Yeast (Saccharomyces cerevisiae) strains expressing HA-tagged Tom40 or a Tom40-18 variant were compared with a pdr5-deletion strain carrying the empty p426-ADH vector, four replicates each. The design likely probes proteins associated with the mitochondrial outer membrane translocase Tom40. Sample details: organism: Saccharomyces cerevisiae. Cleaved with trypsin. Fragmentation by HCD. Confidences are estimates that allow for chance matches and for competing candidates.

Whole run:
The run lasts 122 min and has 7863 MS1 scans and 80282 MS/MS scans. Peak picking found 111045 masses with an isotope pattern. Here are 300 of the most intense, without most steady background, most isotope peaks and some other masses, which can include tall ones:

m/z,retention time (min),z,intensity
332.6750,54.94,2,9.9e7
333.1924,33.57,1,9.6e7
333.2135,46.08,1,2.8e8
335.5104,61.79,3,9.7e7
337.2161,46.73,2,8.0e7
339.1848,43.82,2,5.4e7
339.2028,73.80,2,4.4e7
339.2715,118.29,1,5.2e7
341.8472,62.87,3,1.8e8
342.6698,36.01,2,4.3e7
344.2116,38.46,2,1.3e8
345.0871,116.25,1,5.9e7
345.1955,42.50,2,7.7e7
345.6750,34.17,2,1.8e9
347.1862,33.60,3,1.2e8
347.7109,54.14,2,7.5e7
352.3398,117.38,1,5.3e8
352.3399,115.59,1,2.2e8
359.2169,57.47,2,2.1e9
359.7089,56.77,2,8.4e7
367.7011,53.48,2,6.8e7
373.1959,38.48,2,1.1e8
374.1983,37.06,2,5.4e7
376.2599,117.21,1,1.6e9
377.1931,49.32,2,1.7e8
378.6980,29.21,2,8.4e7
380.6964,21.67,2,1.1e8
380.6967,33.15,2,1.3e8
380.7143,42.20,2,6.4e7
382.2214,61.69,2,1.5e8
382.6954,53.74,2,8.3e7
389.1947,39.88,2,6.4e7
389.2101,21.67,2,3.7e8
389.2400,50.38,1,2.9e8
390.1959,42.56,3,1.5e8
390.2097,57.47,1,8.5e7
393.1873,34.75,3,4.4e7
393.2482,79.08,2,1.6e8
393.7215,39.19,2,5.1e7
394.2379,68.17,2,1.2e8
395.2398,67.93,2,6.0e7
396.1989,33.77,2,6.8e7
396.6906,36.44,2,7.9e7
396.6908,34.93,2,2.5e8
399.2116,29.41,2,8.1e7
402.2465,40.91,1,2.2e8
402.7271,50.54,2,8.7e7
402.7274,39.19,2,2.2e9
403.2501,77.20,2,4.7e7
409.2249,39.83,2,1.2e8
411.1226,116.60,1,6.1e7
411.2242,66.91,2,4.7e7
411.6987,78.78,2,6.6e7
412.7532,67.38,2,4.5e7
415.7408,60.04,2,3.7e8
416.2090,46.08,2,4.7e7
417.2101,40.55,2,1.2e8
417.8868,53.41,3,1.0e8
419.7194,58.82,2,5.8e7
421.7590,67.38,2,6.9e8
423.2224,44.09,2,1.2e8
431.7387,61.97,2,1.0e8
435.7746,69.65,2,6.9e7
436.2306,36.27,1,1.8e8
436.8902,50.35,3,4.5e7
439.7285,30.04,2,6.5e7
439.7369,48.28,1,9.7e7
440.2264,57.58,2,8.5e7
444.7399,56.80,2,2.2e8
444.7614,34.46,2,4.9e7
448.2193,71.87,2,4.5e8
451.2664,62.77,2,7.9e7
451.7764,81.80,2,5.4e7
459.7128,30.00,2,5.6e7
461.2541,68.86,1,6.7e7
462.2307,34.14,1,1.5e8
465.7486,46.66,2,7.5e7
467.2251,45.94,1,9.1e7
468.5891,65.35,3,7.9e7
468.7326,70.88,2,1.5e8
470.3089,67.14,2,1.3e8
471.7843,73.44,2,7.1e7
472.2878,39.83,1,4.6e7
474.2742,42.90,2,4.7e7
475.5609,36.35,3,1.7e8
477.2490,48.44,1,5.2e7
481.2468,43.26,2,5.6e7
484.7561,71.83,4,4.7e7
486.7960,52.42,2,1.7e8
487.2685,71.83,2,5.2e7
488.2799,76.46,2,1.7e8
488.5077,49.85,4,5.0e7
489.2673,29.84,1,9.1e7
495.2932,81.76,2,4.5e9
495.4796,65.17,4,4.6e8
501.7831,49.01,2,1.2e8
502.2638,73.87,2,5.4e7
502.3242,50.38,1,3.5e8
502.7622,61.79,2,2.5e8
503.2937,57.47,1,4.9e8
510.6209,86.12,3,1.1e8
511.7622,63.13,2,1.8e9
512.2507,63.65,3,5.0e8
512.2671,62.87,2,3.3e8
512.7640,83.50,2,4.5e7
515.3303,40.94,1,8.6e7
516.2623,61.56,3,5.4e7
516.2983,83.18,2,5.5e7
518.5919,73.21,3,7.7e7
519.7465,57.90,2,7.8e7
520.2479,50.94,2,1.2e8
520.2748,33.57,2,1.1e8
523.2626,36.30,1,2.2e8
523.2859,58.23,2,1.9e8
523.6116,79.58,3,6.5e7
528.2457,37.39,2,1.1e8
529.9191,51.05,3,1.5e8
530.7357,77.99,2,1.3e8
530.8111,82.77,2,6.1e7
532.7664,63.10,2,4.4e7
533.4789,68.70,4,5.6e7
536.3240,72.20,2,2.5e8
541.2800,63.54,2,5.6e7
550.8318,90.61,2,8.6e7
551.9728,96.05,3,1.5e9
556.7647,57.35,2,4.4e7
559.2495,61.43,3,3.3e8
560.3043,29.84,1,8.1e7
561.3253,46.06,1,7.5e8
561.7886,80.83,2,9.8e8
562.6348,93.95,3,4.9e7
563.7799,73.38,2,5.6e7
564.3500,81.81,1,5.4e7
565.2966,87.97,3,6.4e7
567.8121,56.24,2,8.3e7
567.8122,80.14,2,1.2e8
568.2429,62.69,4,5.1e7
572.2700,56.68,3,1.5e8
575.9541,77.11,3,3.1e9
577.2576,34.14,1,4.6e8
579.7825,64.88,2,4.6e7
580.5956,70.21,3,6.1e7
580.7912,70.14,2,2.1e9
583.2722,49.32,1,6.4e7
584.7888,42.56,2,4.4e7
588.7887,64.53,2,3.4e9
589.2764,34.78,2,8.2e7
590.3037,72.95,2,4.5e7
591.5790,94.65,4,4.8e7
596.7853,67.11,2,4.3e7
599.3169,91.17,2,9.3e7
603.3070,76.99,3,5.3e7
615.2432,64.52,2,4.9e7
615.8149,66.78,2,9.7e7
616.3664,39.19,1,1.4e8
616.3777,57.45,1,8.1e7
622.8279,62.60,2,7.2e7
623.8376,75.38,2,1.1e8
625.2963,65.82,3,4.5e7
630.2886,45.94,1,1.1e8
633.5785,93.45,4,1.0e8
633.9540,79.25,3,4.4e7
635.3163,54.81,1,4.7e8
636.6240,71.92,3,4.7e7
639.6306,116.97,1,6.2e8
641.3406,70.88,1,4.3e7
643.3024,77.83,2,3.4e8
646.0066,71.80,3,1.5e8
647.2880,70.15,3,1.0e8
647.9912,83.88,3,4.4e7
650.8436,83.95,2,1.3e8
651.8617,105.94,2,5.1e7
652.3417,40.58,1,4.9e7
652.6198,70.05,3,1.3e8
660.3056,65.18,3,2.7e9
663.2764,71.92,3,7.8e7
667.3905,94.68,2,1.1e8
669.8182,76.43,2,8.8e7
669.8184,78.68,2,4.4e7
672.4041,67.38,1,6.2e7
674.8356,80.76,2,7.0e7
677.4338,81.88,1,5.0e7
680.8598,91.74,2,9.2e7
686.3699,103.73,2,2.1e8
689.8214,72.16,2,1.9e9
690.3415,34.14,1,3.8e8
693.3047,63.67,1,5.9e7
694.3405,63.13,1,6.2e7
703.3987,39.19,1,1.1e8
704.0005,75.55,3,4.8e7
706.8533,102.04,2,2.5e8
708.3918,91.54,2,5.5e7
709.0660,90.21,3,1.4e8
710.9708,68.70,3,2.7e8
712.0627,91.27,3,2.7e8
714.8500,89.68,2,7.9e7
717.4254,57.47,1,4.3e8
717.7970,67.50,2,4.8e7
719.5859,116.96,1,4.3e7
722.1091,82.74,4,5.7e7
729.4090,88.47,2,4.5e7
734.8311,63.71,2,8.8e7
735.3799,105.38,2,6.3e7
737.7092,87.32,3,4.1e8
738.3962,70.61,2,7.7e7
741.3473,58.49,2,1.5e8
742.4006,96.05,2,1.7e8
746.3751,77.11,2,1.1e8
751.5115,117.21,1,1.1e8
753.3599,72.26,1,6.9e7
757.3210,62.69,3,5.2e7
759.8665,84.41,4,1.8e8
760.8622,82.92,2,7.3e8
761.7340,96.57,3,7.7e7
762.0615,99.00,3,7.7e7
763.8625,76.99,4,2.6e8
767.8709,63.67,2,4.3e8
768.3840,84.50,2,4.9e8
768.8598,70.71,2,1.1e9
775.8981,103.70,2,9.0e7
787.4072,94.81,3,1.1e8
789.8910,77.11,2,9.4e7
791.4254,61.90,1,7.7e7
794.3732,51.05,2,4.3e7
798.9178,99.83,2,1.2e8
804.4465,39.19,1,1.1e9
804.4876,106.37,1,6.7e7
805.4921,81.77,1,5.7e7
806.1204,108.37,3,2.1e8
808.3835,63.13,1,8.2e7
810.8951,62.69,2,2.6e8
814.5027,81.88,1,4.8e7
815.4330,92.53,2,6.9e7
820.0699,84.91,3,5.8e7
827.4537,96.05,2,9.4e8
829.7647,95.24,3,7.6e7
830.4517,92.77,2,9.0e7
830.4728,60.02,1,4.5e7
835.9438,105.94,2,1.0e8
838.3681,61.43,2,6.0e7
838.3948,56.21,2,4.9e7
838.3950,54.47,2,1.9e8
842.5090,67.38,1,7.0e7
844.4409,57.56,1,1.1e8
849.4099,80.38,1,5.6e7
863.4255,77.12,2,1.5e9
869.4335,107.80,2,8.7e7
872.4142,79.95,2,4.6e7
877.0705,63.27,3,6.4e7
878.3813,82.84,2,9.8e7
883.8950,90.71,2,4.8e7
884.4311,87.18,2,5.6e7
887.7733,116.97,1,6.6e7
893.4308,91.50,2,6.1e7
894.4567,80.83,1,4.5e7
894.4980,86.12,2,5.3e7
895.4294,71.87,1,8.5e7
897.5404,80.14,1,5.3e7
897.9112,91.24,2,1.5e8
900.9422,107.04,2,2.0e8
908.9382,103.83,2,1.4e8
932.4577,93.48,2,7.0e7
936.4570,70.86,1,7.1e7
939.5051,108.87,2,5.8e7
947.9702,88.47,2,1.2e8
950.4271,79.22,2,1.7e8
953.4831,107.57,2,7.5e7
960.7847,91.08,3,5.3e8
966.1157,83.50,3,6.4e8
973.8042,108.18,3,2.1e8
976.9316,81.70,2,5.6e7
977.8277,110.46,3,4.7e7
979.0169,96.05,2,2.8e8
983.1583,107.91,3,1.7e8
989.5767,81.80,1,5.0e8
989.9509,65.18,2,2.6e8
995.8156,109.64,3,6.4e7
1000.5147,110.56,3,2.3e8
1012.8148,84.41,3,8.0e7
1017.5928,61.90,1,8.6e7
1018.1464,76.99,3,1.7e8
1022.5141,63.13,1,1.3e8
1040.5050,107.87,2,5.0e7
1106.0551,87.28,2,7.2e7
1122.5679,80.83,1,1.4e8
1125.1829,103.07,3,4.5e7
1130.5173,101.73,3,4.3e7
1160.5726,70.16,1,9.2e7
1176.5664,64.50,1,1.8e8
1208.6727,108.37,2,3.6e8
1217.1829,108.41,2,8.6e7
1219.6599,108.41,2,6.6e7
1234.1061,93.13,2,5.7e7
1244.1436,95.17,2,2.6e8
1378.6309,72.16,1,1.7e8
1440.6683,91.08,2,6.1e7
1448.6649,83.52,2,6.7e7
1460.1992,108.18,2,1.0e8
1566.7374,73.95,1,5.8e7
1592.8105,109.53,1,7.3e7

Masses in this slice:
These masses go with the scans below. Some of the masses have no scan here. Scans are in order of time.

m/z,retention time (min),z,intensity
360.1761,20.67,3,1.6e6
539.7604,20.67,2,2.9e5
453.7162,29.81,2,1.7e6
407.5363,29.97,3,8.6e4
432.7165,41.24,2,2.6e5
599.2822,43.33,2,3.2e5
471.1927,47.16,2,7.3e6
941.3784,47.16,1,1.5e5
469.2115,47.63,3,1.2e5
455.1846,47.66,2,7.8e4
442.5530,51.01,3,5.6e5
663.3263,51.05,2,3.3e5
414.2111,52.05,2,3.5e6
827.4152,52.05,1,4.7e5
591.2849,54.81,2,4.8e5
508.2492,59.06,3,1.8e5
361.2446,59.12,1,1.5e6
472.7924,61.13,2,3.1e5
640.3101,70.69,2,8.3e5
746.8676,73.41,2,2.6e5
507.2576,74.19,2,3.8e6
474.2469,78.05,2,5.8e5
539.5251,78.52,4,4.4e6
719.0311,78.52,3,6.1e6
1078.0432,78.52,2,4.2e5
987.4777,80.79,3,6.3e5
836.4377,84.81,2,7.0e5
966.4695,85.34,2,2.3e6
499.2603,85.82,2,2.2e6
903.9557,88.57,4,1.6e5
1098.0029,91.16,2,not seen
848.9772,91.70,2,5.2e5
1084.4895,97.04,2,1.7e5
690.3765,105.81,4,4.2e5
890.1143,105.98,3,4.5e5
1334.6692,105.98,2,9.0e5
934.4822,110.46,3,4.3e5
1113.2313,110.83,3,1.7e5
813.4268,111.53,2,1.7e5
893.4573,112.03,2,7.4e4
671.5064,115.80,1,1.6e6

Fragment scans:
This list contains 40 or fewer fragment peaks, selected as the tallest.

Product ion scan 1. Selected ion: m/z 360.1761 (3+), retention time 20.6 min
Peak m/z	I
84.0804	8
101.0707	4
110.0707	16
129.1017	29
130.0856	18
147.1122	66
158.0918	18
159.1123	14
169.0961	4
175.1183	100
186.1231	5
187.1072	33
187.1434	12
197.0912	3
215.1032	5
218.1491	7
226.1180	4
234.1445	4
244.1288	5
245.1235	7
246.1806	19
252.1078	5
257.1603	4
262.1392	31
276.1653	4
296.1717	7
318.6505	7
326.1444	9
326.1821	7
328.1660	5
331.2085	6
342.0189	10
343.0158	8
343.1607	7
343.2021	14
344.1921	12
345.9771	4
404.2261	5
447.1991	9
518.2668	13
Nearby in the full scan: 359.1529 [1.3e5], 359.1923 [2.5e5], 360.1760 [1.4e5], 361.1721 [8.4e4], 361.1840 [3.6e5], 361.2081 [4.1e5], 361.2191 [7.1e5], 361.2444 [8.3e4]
Likeliest peptide: NHTAHNQTR - 99%
Peak identities:
175.12 y1
158.09 y1-NH3
110.07 imm H
518.27 y4
252.11 b2
404.23 y3
328.17 y5++
276.17 y2
101.07 imm Q

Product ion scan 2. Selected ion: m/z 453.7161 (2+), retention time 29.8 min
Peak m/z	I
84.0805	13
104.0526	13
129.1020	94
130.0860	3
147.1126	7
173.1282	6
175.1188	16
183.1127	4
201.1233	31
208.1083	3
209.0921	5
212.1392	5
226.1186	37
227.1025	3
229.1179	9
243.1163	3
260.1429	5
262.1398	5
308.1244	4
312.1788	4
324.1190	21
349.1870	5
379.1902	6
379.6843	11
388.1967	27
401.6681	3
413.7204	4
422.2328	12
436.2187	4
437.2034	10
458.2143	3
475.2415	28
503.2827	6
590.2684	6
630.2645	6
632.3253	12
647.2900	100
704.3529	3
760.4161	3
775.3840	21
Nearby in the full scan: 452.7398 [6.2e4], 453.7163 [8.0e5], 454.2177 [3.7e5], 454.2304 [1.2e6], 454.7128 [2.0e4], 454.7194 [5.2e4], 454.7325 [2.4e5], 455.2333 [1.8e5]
Likeliest peptide: MKGDYHR - 99%
Peak identities:
647.29 y5
475.24 y3
388.20 y6++
775.38 y6
175.12 y1
104.05 imm M
84.08 imm K-NH3
379.68 y6-NH3++
590.27 y4
379.19 y6-H2O++
630.26 y5-NH3
260.14 b2
312.18 y2
243.12 b2-NH3
458.21 y3-NH3

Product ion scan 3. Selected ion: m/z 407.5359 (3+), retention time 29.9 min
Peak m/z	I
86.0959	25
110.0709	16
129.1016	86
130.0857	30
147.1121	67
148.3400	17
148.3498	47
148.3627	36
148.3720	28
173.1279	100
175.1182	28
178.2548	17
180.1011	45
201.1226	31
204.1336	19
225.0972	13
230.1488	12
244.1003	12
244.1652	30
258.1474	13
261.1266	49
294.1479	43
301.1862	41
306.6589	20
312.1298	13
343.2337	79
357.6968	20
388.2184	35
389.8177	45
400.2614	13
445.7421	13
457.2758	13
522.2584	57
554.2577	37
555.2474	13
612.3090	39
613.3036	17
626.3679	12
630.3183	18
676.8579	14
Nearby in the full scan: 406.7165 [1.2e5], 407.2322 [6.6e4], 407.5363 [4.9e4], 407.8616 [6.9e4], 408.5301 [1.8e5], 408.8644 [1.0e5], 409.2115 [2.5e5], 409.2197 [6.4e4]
Likeliest peptide: LSM[+15.9949]DKDDRPK - 99%
Peak identities:
173.13 a2
129.10 y1-H2O
147.11 y1
522.26 y9-CH4SO++
612.31 y5-H2O
554.26 y9++
201.12 b2
244.17 y2
130.09 y1-NH3
86.10 imm L/I
306.66 y5-H2O++
630.32 y5
400.26 y3
258.15 y4++

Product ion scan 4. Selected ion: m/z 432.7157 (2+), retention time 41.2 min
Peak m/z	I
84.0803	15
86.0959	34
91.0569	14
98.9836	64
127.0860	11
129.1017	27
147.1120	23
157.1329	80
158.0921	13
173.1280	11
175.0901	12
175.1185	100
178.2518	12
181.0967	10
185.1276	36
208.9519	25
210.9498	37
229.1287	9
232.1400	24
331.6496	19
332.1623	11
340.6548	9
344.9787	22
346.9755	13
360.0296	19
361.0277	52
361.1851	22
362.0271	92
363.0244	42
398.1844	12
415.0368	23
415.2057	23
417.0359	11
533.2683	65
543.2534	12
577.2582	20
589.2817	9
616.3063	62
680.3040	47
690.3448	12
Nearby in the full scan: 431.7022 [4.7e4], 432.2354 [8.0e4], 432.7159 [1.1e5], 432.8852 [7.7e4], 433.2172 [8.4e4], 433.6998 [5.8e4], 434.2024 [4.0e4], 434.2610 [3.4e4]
Likeliest peptide: ALM[+15.9949]TAEGR - 99%
Peak identities:
175.12 y1
157.13 a2
533.27 y5
616.31 y6-CH4SO
680.30 y6
185.13 b2
86.10 imm L/I
232.14 y2
415.21 b4-H2O
361.19 y3
331.65 y6-H2O++
158.09 y1-NH3
332.16 b3
340.65 y6++

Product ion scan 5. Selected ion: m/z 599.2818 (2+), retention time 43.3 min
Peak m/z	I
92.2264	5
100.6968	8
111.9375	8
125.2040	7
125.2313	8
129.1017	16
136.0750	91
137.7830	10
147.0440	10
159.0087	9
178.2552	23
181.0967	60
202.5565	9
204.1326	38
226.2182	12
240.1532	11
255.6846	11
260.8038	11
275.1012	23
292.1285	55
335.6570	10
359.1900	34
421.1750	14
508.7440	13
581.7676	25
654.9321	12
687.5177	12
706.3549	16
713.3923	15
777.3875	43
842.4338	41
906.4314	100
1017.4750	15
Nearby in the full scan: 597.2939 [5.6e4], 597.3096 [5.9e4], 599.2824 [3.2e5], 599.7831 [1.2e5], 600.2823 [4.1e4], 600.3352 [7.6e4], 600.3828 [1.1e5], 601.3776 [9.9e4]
Likeliest peptide: YQEAM[+15.9949]QQVGK - 90%
Peak identities:
906.43 y8
136.08 imm Y
292.13 b2
777.39 y7
842.43 y8-CH4SO
204.13 y2
275.10 b2-NH3
706.35 y6
129.10 y1-H2O
1017.48 y9-NH3
713.39 y7-CH4SO
421.18 b3
508.74 y9-H2O++

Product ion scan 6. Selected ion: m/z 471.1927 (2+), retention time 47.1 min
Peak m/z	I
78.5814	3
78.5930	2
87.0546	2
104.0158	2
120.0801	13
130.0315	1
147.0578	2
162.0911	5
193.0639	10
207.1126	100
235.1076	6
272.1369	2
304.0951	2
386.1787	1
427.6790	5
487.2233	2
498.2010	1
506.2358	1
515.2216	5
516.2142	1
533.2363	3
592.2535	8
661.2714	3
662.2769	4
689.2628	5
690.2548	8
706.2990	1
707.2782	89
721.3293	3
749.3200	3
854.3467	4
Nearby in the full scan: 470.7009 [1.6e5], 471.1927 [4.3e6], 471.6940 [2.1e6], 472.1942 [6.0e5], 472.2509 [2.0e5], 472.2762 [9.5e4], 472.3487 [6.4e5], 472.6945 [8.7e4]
Likeliest peptide: SFN[+0.9840]RNEC[+71.0371] - 85%
Peak identities:
207.11 a2
707.28 y5
120.08 imm F
193.06 y1
690.25 y5-NH3
592.25 y4
235.11 b2
427.68 y6++
515.22 int N[+0.9840]RNE
689.26 y5-H2O
854.35 y6
749.32 b6
721.33 a6
272.14 int N[+0.9840]R
87.05 imm N
304.10 y2-H2O
506.24 b4
386.18 int N[+0.9840]RN

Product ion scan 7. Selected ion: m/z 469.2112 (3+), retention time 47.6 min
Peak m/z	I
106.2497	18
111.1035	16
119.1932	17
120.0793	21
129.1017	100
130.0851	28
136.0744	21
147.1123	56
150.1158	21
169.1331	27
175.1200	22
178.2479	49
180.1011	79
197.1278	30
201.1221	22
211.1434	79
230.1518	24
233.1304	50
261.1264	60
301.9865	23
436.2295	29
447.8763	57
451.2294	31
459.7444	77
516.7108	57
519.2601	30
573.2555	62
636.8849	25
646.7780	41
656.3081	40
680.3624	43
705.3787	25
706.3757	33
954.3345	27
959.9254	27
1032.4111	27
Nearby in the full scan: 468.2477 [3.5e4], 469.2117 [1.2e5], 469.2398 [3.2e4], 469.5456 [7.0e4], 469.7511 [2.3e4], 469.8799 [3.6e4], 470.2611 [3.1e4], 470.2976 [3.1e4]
Likeliest peptide: IM[+15.9949]IDC[+71.0371]SHGNSNK - 90%
Peak identities:
129.10 y1-H2O
573.26 y10++
261.13 b2
447.88 precursor-CH4SO+++
516.71 y9++
147.11 y1
233.13 a2
646.78 y11++
656.31 y6
197.13 b2-CH4SO
519.26 y5
130.09 y1-NH3
1032.41 y9

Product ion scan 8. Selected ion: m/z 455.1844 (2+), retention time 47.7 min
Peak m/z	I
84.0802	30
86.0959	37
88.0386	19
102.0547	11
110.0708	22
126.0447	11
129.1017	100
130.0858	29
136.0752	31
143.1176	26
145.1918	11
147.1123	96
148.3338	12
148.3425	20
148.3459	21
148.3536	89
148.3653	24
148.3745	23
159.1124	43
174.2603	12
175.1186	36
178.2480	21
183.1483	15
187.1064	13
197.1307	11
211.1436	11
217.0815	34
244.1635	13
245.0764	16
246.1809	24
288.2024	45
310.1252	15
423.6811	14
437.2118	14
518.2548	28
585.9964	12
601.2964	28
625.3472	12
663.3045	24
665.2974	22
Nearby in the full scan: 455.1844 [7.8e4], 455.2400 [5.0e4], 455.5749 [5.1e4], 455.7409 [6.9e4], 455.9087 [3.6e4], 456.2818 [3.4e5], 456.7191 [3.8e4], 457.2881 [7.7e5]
Likeliest peptide: DEM[+15.9949]DDLR - 98%
Peak identities:
288.20 y2
86.10 imm L/I
175.12 y1
217.08 a2
601.30 y5-CH4SO
518.25 y4
665.30 y5
88.04 a1
245.08 b2
102.05 imm E

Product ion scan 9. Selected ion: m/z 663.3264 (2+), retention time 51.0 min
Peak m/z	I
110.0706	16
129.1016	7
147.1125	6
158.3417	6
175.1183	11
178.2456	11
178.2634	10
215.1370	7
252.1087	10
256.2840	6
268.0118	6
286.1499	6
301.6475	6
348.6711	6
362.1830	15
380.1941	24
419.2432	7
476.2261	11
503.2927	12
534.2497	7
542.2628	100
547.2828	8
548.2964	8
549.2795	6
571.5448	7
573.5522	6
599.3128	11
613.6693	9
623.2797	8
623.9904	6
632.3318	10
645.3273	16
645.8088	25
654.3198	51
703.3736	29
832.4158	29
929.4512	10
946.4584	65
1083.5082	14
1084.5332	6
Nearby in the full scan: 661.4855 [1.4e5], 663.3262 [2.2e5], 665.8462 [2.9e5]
Likeliest peptide: EIHNEAESQLR - 99%
Peak identities:
542.26 y9++
946.46 y8
654.32 precursor-H2O++
703.37 y6
832.42 y7
380.19 b3
110.07 imm H
362.18 b3-H2O
1083.51 y9
503.29 y4
175.12 y1
476.23 b4-H2O
632.33 y5
252.11 int HN
623.28 b5
215.14 a2

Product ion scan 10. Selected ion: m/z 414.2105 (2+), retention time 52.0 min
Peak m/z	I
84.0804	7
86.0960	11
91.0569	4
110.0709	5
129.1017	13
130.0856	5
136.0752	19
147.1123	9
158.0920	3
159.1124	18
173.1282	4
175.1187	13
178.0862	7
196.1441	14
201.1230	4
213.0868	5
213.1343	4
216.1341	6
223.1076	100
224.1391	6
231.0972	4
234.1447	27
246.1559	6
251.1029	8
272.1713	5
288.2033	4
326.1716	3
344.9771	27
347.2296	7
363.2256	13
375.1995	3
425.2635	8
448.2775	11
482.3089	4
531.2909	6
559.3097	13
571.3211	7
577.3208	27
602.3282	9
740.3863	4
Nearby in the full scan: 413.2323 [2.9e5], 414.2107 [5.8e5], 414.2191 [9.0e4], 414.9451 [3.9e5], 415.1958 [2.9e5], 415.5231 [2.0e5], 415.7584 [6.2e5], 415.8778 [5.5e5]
Likeliest peptide: SYETLSK - 99%
Peak identities:
223.11 a2
577.32 y5
234.14 y2
136.08 imm Y
129.10 y1-H2O
559.31 y5-H2O
86.10 imm L/I
448.28 y4
147.11 y1
251.10 b2
347.23 y3
84.08 imm K-NH3
216.13 y2-H2O
130.09 y1-NH3
213.09 int ET-H2O
740.39 y6
201.12 int LS
231.10 int ET
173.13 int LS-CO

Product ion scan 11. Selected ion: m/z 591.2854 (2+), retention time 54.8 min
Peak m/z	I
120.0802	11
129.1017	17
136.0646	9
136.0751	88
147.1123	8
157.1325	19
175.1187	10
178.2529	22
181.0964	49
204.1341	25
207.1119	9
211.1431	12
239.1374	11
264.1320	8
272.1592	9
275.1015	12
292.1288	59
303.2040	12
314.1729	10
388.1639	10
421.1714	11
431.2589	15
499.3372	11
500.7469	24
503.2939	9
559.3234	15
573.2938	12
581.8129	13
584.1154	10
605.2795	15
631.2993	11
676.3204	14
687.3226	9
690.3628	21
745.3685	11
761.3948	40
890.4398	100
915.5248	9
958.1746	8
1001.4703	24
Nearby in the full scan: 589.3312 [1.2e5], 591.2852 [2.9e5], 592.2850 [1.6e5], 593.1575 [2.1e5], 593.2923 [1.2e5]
Compared with scan 5, the neutral mass is about 15.99 Da lighter. The peaks in common include scan 5's b2, b3 and y2. Moved by the same mass: scan 5's y6 to 690.36, y7 to 761.39, y8 to 890.44.
Likeliest peptide: YQEAMQQVGK - 99%
Peak identities:
890.44 y8
136.08 imm Y
292.13 b2
761.39 y7
204.13 y2
1001.47 y9-NH3
500.75 y9-H2O++
690.36 y6
129.10 y1-H2O
431.26 y4
559.32 y5
275.10 b2-NH3
303.20 y3
421.17 b3
388.16 int MQQ
264.13 a2
147.11 y1

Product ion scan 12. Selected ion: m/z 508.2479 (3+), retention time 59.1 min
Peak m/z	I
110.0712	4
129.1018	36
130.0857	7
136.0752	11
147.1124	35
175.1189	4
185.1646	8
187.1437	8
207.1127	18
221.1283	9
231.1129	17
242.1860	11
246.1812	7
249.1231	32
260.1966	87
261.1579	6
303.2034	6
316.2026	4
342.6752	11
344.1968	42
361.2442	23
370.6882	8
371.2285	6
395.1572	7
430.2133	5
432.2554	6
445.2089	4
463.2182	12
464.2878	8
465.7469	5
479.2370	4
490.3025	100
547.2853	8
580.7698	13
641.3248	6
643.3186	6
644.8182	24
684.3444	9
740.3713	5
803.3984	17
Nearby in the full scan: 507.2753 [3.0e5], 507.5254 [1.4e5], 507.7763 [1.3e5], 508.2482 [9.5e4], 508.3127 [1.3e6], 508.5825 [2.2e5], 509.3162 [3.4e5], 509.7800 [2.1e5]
Likeliest peptide: SFKDDFVHDKER - 99%
Peak identities:
644.82 y10++
207.11 a2
580.77 y9++
342.68 y5++
684.34 y5
547.29 y4
432.26 y3
430.21 y10+++
465.75 y7++
110.07 imm H
175.12 y1
479.24 y11+++

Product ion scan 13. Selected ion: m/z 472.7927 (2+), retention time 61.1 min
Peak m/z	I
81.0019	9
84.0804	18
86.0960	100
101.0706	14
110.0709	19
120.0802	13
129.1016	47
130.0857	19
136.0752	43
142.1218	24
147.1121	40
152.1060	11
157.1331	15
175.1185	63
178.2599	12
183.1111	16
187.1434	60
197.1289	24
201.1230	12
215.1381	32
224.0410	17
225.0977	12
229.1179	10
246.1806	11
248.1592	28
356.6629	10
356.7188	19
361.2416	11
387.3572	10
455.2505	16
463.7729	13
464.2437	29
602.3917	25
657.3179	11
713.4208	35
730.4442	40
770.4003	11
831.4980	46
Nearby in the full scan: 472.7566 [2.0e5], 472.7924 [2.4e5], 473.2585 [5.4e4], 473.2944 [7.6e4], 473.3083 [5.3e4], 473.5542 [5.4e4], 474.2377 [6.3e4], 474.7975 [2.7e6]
Likeliest peptide: LTQQLITK - 99%
Peak identities:
86.10 imm L/I
187.14 a2
129.10 y1-H2O
831.50 y7
730.44 y6
147.11 y1
713.42 y6-NH3
215.14 b2
248.16 y2
602.39 y5
197.13 b2-H2O
130.09 y1-NH3
356.72 y6-H2O++
84.08 imm K-NH3
101.07 imm Q
361.24 y3

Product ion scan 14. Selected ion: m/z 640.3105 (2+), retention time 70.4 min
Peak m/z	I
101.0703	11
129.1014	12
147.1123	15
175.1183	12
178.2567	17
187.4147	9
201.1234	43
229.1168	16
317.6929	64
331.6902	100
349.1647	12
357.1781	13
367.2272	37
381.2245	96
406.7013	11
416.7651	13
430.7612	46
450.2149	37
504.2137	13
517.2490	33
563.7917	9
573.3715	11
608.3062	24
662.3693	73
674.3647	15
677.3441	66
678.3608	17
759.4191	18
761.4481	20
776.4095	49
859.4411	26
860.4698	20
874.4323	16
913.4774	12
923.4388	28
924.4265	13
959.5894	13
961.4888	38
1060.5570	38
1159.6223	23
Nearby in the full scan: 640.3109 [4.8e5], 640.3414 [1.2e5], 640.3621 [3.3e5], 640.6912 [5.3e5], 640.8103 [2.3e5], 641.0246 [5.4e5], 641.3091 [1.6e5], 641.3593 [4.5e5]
Likeliest peptide: DLQM[+15.9949]VNITC[+71.0371]R - 90%
Peak identities:
677.34 y5
776.41 y6
201.12 a2
450.21 y3
517.25 y8-H2O++
923.44 y7
859.44 y7-CH4SO
229.12 b2
357.18 b3
504.21 b4
349.16 y2
175.12 y1
101.07 imm Q

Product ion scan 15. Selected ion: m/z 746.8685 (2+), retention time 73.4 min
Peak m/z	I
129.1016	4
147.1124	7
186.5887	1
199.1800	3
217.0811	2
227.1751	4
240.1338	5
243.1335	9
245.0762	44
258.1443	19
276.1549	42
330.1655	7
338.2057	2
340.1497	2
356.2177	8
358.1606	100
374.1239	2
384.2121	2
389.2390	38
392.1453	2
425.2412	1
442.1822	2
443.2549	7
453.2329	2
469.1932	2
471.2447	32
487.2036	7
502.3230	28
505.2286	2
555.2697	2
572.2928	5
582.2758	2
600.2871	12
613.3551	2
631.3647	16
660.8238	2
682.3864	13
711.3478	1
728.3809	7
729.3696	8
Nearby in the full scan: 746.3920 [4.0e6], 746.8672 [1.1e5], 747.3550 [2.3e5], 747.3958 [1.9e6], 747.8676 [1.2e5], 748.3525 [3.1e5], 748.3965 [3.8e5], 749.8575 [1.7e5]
Likeliest peptide: ATTGEWDKLTQDK - 50%
Peak identities:
147.11 y1
129.10 y1-H2O
660.82 y11++
711.35 y12++

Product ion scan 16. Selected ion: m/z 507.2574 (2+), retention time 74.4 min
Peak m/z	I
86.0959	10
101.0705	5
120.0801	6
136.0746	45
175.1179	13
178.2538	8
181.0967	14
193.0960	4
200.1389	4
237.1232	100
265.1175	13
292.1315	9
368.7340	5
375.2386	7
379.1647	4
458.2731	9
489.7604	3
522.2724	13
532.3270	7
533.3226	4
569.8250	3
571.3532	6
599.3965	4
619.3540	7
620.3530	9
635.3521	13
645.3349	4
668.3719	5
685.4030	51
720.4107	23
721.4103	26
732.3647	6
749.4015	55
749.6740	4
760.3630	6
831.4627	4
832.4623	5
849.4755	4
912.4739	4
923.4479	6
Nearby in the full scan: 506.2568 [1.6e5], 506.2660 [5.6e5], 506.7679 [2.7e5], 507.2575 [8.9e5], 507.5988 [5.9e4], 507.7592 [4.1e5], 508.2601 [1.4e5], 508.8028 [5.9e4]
Likeliest peptide: TYNLM[+15.9949]SLR - 99%
Peak identities:
237.12 a2
749.40 y6
685.40 y6-CH4SO
136.07 imm Y
635.35 y5
265.12 b2
522.27 y4
175.12 y1
86.10 imm L/I
458.27 y4-CH4SO
375.24 y3
732.36 y6-NH3
379.16 b3
912.47 y7

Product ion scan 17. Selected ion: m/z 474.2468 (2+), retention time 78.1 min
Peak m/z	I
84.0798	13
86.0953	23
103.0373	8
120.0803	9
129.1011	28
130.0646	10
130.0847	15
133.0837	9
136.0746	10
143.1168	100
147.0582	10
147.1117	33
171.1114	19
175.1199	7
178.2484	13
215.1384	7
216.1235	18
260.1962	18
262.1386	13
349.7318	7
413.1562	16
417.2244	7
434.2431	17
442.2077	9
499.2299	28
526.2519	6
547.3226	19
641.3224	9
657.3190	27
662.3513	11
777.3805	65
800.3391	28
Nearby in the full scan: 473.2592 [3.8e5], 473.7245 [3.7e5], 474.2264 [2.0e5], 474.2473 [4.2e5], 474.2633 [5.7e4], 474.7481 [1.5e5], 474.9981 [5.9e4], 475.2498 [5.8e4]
Likeliest peptide: GIDDLC[+71.0371]LK - 90%
Peak identities:
143.12 a2
777.38 y6
147.11 y1
129.10 y1-H2O
86.10 imm L/I
171.11 b2
547.32 y4
260.20 y2
434.24 y3
130.08 y1-NH3
84.08 imm K-NH3
662.35 y5
417.22 y3-NH3

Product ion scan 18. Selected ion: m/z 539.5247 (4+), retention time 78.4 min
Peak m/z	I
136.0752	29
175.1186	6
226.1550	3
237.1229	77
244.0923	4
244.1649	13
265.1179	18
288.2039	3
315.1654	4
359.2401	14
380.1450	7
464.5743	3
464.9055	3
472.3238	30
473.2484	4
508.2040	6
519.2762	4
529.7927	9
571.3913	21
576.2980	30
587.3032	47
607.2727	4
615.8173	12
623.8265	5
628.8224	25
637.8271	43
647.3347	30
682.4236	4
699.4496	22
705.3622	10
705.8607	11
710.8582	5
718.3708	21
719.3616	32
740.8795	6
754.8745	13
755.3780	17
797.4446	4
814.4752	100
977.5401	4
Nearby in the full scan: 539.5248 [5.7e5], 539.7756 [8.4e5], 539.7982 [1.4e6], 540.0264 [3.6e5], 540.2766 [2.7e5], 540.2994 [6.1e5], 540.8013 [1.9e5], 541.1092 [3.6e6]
Likeliest peptide: GRREEIFGLDTYAAGSTSPK - 90%
Peak identities:
237.12 int TY-CO
587.30 b10++
637.83 b11++
719.36 b12++
647.33 y7
576.30 y6
136.08 imm Y
628.82 b11-H2O++
718.37 y8
265.12 int TY
755.38 y15-H2O++
754.87 b13++
244.16 y2
529.79 b9++
380.15 int DTY
519.28 y5
473.25 b8++
315.17 y7-H2O++
226.16 y2-H2O

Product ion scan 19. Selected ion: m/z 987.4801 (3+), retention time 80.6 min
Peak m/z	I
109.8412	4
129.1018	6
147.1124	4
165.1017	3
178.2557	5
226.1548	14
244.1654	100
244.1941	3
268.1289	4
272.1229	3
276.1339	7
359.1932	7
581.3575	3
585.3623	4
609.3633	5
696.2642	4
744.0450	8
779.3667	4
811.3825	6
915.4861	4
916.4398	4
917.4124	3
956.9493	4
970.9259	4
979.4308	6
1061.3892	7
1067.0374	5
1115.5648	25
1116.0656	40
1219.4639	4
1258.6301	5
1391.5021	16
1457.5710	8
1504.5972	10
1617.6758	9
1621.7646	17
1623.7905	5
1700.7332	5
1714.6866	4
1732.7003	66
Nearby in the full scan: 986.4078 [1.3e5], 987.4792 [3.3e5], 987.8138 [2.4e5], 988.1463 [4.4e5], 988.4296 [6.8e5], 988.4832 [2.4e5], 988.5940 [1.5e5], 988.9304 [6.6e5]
Likeliest peptide: SSSPSPSTPPVTTLPSLASSYHSNTQSSR - 60%
Peak identities:
1116.07 y21++ iso1
1115.56 y21++
1621.76 y15
811.38 y15++
1067.04 y20++
779.37 y7

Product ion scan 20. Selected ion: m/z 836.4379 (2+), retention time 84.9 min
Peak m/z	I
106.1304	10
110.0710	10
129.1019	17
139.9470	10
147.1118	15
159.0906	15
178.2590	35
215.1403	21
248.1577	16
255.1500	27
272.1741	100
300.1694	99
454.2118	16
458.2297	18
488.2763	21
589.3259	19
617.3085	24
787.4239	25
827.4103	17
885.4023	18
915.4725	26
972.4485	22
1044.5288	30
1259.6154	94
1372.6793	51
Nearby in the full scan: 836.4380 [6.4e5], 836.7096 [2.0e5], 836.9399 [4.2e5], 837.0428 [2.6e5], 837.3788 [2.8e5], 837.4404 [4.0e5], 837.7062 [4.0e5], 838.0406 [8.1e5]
Likeliest peptide: WLISQEQGIEQVNK - 99%
Peak identities:
272.17 a2
300.17 b2
1259.62 y11
1372.68 y12
1044.53 y9
915.47 y8
787.42 y7
617.31 y5
488.28 y4
129.10 y1-H2O
827.41 precursor-H2O++
147.11 y1
159.09 imm W

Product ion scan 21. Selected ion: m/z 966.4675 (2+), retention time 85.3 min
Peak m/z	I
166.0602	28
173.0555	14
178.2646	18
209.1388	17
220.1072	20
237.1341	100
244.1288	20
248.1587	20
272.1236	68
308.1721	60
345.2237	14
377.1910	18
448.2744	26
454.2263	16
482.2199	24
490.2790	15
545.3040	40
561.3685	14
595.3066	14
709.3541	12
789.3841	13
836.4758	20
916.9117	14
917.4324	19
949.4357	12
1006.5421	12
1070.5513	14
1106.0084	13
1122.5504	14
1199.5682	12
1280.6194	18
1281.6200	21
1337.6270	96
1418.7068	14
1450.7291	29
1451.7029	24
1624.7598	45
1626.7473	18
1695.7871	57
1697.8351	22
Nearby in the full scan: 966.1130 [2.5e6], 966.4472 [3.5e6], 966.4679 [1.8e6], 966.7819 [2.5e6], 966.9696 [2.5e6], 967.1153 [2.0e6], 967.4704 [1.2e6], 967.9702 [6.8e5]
Likeliest peptide: VHAC[+71.0371]IGGTSFVEDAEGLR - 90%
Peak identities:
237.13 b2
1337.63 y13
308.17 b3
1695.79 y16
1624.76 y15
545.30 y5
1450.73 y14
482.22 b4
1281.62 y12 iso1
1280.62 y12
1626.75 b16-H2O
209.14 a2
454.23 a4
345.22 y3
1122.55 y10
595.31 b5
789.38 y7
709.35 b7

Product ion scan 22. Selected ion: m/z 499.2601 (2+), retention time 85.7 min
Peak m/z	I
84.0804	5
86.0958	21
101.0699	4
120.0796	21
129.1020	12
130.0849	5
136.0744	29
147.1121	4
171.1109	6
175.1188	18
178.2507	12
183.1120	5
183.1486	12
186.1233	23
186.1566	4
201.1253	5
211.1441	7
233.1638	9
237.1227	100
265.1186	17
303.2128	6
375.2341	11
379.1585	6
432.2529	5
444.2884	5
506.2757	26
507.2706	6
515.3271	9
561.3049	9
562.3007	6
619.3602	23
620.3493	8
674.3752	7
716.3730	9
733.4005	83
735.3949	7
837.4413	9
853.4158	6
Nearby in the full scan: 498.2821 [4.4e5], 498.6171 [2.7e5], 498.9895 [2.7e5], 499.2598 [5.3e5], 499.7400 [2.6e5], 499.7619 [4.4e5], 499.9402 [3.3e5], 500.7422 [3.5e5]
Compared with scan 16, the neutral mass is about 15.99 Da lighter. Recurring here: that scan's b2, b3, y1 and y3. Moved by the same mass: scan 16's y4 to 506.28, y5 to 619.36, y6 to 733.40.
Likeliest peptide: TYNLMSLR - 99%
Peak identities:
237.12 a2
733.40 y6
136.07 imm Y
506.28 y4
619.36 y5
86.10 imm L/I
175.12 y1
265.12 b2
375.23 y3
716.37 y6-NH3
379.16 b3
183.11 int SL-H2O
201.13 int SL

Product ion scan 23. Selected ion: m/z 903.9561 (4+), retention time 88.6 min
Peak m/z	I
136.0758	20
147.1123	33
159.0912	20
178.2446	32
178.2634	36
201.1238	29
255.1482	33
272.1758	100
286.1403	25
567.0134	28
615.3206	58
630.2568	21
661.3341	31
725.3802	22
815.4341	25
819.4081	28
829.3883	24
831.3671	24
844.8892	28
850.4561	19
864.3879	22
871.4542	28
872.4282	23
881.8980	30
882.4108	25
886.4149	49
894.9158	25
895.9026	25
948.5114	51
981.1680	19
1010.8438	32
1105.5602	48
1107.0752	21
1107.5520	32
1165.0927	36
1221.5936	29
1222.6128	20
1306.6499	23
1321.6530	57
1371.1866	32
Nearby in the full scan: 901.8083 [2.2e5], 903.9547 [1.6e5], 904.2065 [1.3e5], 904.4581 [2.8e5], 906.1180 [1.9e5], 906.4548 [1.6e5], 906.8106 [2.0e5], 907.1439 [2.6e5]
Likeliest peptide: WIGDLSSIEGLNDSTEPVLHKPSANHSLPASNAR - 90%
Peak identities:
272.18 a2
615.32 y6
1321.65 y13
948.51 y18++
1371.19 y26++
661.33 y13++
201.12 int LS
1221.59 y23++
871.45 y25+++
815.43 y8
286.14 int IGD
1306.65 y25++
725.38 y14++
1107.08 y21++
159.09 imm W
850.46 y16++
981.17 y28+++

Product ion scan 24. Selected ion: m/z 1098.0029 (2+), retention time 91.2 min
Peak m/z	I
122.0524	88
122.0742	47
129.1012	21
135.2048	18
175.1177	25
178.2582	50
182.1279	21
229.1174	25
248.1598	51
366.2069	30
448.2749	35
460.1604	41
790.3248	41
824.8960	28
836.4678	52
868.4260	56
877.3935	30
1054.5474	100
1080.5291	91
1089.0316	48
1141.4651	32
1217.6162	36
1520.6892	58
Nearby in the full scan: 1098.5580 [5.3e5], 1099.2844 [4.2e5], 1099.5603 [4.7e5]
Likeliest peptide: TDQDSKDSTYSMSSTLSLTK - 90%
Peak identities:
1054.55 y10
1520.69 y14
868.43 y16++
836.47 y8
248.16 y2
460.16 b4
790.32 b7
1217.62 y11
448.27 y4
1141.47 b10
824.90 y15++
129.10 y1-H2O

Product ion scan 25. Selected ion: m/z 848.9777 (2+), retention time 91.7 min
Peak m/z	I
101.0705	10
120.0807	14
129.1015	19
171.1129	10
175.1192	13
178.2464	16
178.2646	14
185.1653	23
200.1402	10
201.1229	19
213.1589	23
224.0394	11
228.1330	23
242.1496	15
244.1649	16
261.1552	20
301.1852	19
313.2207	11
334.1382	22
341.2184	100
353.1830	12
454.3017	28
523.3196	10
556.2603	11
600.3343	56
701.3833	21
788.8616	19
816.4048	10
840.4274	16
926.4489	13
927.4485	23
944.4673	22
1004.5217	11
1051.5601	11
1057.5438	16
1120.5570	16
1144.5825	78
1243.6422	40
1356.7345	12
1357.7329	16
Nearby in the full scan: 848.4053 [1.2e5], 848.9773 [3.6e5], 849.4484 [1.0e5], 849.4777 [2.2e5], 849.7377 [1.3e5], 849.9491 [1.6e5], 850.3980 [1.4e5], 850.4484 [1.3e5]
Likeliest peptide: IVQLVSIQDTPLENK - 99%
Peak identities:
341.22 b3
1144.58 y10
600.33 y5
1243.64 y11
454.30 b4
927.45 y8-NH3
213.16 b2
228.13 int VQ
185.17 a2
944.47 y8
701.38 y6
261.16 y2
201.12 int SI
129.10 y1-H2O
1357.73 y12 iso1
1057.54 y9
242.15 int QL
926.45 y8-H2O
1356.73 y12
313.22 a3
816.40 y7
101.07 imm Q
200.14 int VQ-CO

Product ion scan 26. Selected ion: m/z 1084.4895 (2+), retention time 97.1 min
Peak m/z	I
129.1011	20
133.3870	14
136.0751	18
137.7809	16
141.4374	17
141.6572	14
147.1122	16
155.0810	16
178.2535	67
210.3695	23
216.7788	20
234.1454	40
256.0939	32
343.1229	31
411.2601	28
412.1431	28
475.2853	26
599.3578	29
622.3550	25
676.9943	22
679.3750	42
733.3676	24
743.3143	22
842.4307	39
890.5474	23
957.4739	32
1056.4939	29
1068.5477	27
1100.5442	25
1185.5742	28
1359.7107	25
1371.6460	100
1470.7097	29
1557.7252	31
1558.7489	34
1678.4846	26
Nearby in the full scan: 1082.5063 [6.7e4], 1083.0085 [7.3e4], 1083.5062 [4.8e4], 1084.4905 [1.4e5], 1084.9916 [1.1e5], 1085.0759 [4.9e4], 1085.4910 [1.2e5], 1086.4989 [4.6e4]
Likeliest peptide: DSASSYSVGEEVDYGFGAISK - 99%
Peak identities:
1371.65 y13
679.38 y7
234.15 y2
842.43 y8
256.09 b3-H2O
957.47 y9
1557.73 y15
343.12 b4-H2O
1470.71 y14
1185.57 y11
475.29 y5
622.36 y6
129.10 y1-H2O
136.08 imm Y
147.11 y1

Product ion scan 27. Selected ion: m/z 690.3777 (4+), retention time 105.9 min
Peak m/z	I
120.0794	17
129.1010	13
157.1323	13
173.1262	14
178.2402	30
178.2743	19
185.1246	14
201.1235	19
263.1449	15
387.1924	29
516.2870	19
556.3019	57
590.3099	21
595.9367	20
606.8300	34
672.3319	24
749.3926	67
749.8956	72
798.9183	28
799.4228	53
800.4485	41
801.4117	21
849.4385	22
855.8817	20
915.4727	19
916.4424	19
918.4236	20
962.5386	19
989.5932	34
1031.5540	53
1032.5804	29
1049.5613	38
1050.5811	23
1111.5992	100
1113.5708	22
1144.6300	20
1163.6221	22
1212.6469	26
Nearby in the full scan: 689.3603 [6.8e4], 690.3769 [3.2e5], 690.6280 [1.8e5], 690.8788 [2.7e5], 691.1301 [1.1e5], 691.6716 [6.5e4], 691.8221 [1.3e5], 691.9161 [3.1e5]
Likeliest peptide: IALVHDIAESLVGDITPVDPIGKEEK - 90%
Peak identities:
1111.60 y10
749.90 y14++ iso1
749.39 y14++
556.30 y10++
799.42 y15++ iso1
1031.55 b10-H2O
800.45 y7
1049.56 b10
606.83 y11++
387.19 y3-H2O
798.92 y15++
1212.65 y11
590.31 y5
1144.63 b11-H2O
201.12 int SL
915.47 y8
516.29 b10-H2O++
962.54 b9
173.13 int SL-CO
129.10 y1-H2O
157.13 a2

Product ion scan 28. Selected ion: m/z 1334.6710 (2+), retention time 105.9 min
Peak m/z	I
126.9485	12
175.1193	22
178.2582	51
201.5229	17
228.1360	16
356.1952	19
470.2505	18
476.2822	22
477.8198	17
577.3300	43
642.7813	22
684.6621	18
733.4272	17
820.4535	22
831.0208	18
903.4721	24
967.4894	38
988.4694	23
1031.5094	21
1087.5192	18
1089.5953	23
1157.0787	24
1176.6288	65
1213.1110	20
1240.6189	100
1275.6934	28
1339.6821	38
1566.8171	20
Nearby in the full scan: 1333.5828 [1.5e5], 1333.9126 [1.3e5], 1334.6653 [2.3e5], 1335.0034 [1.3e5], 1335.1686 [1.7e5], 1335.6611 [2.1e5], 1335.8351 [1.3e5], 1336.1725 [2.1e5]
Likeliest peptide: LNQPSYGDLNNLVSSVM[+15.9949]SGVTTSLR - 99%
Peak identities:
1240.62 y12
1176.63 y12-CH4SO
577.33 y5
1339.68 y13
967.49 y9
1275.69 y13-CH4SO
1157.08 y22++
1089.60 y11-CH4SO
988.47 b9
175.12 y1
476.28 y4
820.45 y8
1566.82 y15
356.20 b3
733.43 y7
228.14 b2

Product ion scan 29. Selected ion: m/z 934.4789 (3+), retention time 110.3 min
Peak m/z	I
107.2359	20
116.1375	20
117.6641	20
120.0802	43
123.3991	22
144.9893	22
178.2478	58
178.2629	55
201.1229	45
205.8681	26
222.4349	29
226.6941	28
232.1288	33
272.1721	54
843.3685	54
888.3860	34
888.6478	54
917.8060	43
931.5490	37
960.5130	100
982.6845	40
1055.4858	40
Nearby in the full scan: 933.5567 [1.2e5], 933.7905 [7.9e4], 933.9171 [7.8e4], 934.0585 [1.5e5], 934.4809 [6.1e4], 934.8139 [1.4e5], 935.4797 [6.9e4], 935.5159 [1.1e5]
Likeliest peptide: TVISM[+15.9949]GRDSELIVSAQRHM[+15.9949]LC[+71.0371]VPR - 60%
Peak identities:
272.17 y2
201.12 b2

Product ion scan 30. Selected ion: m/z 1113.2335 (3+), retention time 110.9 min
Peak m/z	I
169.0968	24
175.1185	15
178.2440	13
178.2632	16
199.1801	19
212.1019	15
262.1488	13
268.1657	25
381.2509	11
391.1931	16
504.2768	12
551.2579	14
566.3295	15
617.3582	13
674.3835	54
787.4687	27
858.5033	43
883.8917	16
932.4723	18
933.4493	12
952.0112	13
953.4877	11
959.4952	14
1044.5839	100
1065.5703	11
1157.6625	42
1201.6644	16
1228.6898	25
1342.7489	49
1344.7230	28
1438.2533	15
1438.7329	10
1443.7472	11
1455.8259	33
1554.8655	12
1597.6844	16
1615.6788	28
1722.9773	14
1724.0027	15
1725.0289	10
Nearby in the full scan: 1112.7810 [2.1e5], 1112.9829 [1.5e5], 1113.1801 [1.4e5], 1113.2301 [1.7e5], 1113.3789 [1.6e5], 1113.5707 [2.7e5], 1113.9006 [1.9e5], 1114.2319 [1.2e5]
Likeliest peptide: LIGTEIM[+15.9949]HNDDSDGTPAVINAIWALGLISER - 90%
Peak identities:
1044.58 y9
674.38 y6
1342.75 y12
858.50 y8
1157.66 y10
1455.83 y13
1615.68 b15
787.47 y7
268.17 int PAV
1228.69 y11
169.10 int PA
199.18 a2
1597.68 b15-H2O
391.19 y3
883.89 b17-NH3++
566.33 int PAVINA
175.12 y1
1722.98 y16
617.36 y5
504.28 y4
381.25 int PAVI

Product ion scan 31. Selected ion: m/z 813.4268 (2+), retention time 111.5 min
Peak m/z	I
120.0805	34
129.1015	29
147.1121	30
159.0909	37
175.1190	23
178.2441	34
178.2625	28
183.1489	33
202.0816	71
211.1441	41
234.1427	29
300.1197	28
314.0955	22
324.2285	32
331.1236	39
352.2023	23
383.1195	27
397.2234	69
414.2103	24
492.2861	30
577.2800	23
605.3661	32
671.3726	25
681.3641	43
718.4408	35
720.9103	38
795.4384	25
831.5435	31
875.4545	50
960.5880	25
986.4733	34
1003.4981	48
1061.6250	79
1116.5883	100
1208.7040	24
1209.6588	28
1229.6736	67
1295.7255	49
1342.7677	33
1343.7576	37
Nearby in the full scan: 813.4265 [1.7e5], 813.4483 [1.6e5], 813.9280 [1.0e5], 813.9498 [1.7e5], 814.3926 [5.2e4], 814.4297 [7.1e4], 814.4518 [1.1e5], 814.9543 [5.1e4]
Likeliest peptide: SNESFTEILLTMIK - 99%
Peak identities:
1061.63 y9
202.08 b2
1295.73 y11
331.12 b3
718.44 y6
120.08 imm F
605.37 y5
831.54 y7
492.29 y4
147.11 y1
129.10 y1-H2O
960.59 y8
1208.70 y10
314.10 b3-NH3

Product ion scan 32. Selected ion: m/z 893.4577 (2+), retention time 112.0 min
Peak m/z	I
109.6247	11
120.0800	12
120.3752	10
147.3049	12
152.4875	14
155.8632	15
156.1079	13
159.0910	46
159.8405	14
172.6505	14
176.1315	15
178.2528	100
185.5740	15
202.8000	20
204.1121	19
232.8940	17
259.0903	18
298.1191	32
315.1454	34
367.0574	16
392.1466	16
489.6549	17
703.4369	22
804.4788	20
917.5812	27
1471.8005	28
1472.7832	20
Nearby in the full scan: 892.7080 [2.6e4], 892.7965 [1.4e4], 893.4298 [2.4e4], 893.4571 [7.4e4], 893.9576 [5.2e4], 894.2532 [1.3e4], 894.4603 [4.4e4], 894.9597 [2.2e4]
Likeliest peptide: WQFEDYLTGLLSSVK - 90%
Peak identities:
159.09 imm W
315.15 b2
298.12 b2-NH3
917.58 y9
703.44 y7
804.48 y8
392.15 int FED
120.08 imm F

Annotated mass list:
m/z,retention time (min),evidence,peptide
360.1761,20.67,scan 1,NHTAHNQTR
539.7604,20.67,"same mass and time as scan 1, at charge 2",NHTAHNQTR
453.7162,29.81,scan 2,MKGDYHR
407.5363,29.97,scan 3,LSM[+15.9949]DKDDRPK
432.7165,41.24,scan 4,ALM[+15.9949]TAEGR
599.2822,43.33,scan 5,YQEAM[+15.9949]QQVGK
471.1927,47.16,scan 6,SFN[+0.9840]RNEC[+71.0371]
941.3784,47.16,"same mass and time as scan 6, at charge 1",SFN[+0.9840]RNEC[+71.0371]
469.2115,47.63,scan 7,IM[+15.9949]IDC[+71.0371]SHGNSNK
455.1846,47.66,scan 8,DEM[+15.9949]DDLR
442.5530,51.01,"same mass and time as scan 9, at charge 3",EIHNEAESQLR
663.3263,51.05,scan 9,EIHNEAESQLR
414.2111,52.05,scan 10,SYETLSK
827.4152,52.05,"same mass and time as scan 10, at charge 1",SYETLSK
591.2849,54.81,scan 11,YQEAMQQVGK
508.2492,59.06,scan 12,SFKDDFVHDKER
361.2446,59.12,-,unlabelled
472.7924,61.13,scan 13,LTQQLITK
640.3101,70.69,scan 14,DLQM[+15.9949]VNITC[+71.0371]R
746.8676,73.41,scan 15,ATTGEWDKLTQDK (uncertain)
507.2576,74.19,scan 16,TYNLM[+15.9949]SLR
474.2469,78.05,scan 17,GIDDLC[+71.0371]LK
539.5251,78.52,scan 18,GRREEIFGLDTYAAGSTSPK
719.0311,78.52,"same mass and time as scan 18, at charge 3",GRREEIFGLDTYAAGSTSPK
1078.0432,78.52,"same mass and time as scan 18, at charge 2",GRREEIFGLDTYAAGSTSPK
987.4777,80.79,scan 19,SSSPSPSTPPVTTLPSLASSYHSNTQSSR (uncertain)
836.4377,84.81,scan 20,WLISQEQGIEQVNK
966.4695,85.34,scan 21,VHAC[+71.0371]IGGTSFVEDAEGLR
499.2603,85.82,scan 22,TYNLMSLR
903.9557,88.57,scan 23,WIGDLSSIEGLNDSTEPVLHKPSANHSLPASNAR
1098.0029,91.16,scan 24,TDQDSKDSTYSMSSTLSLTK
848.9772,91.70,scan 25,IVQLVSIQDTPLENK
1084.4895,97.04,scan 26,DSASSYSVGEEVDYGFGAISK
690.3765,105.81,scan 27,IALVHDIAESLVGDITPVDPIGKEEK
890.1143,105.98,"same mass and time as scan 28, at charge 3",LNQPSYGDLNNLVSSVM[+15.9949]SGVTTSLR
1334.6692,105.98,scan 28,LNQPSYGDLNNLVSSVM[+15.9949]SGVTTSLR
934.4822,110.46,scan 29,TVISM[+15.9949]GRDSELIVSAQRHM[+15.9949]LC[+71.0371]VPR (uncertain)
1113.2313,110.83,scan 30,LIGTEIM[+15.9949]HNDDSDGTPAVINAIWALGLISER
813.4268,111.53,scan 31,SNESFTEILLTMIK
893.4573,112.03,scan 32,WQFEDYLTGLLSSVK
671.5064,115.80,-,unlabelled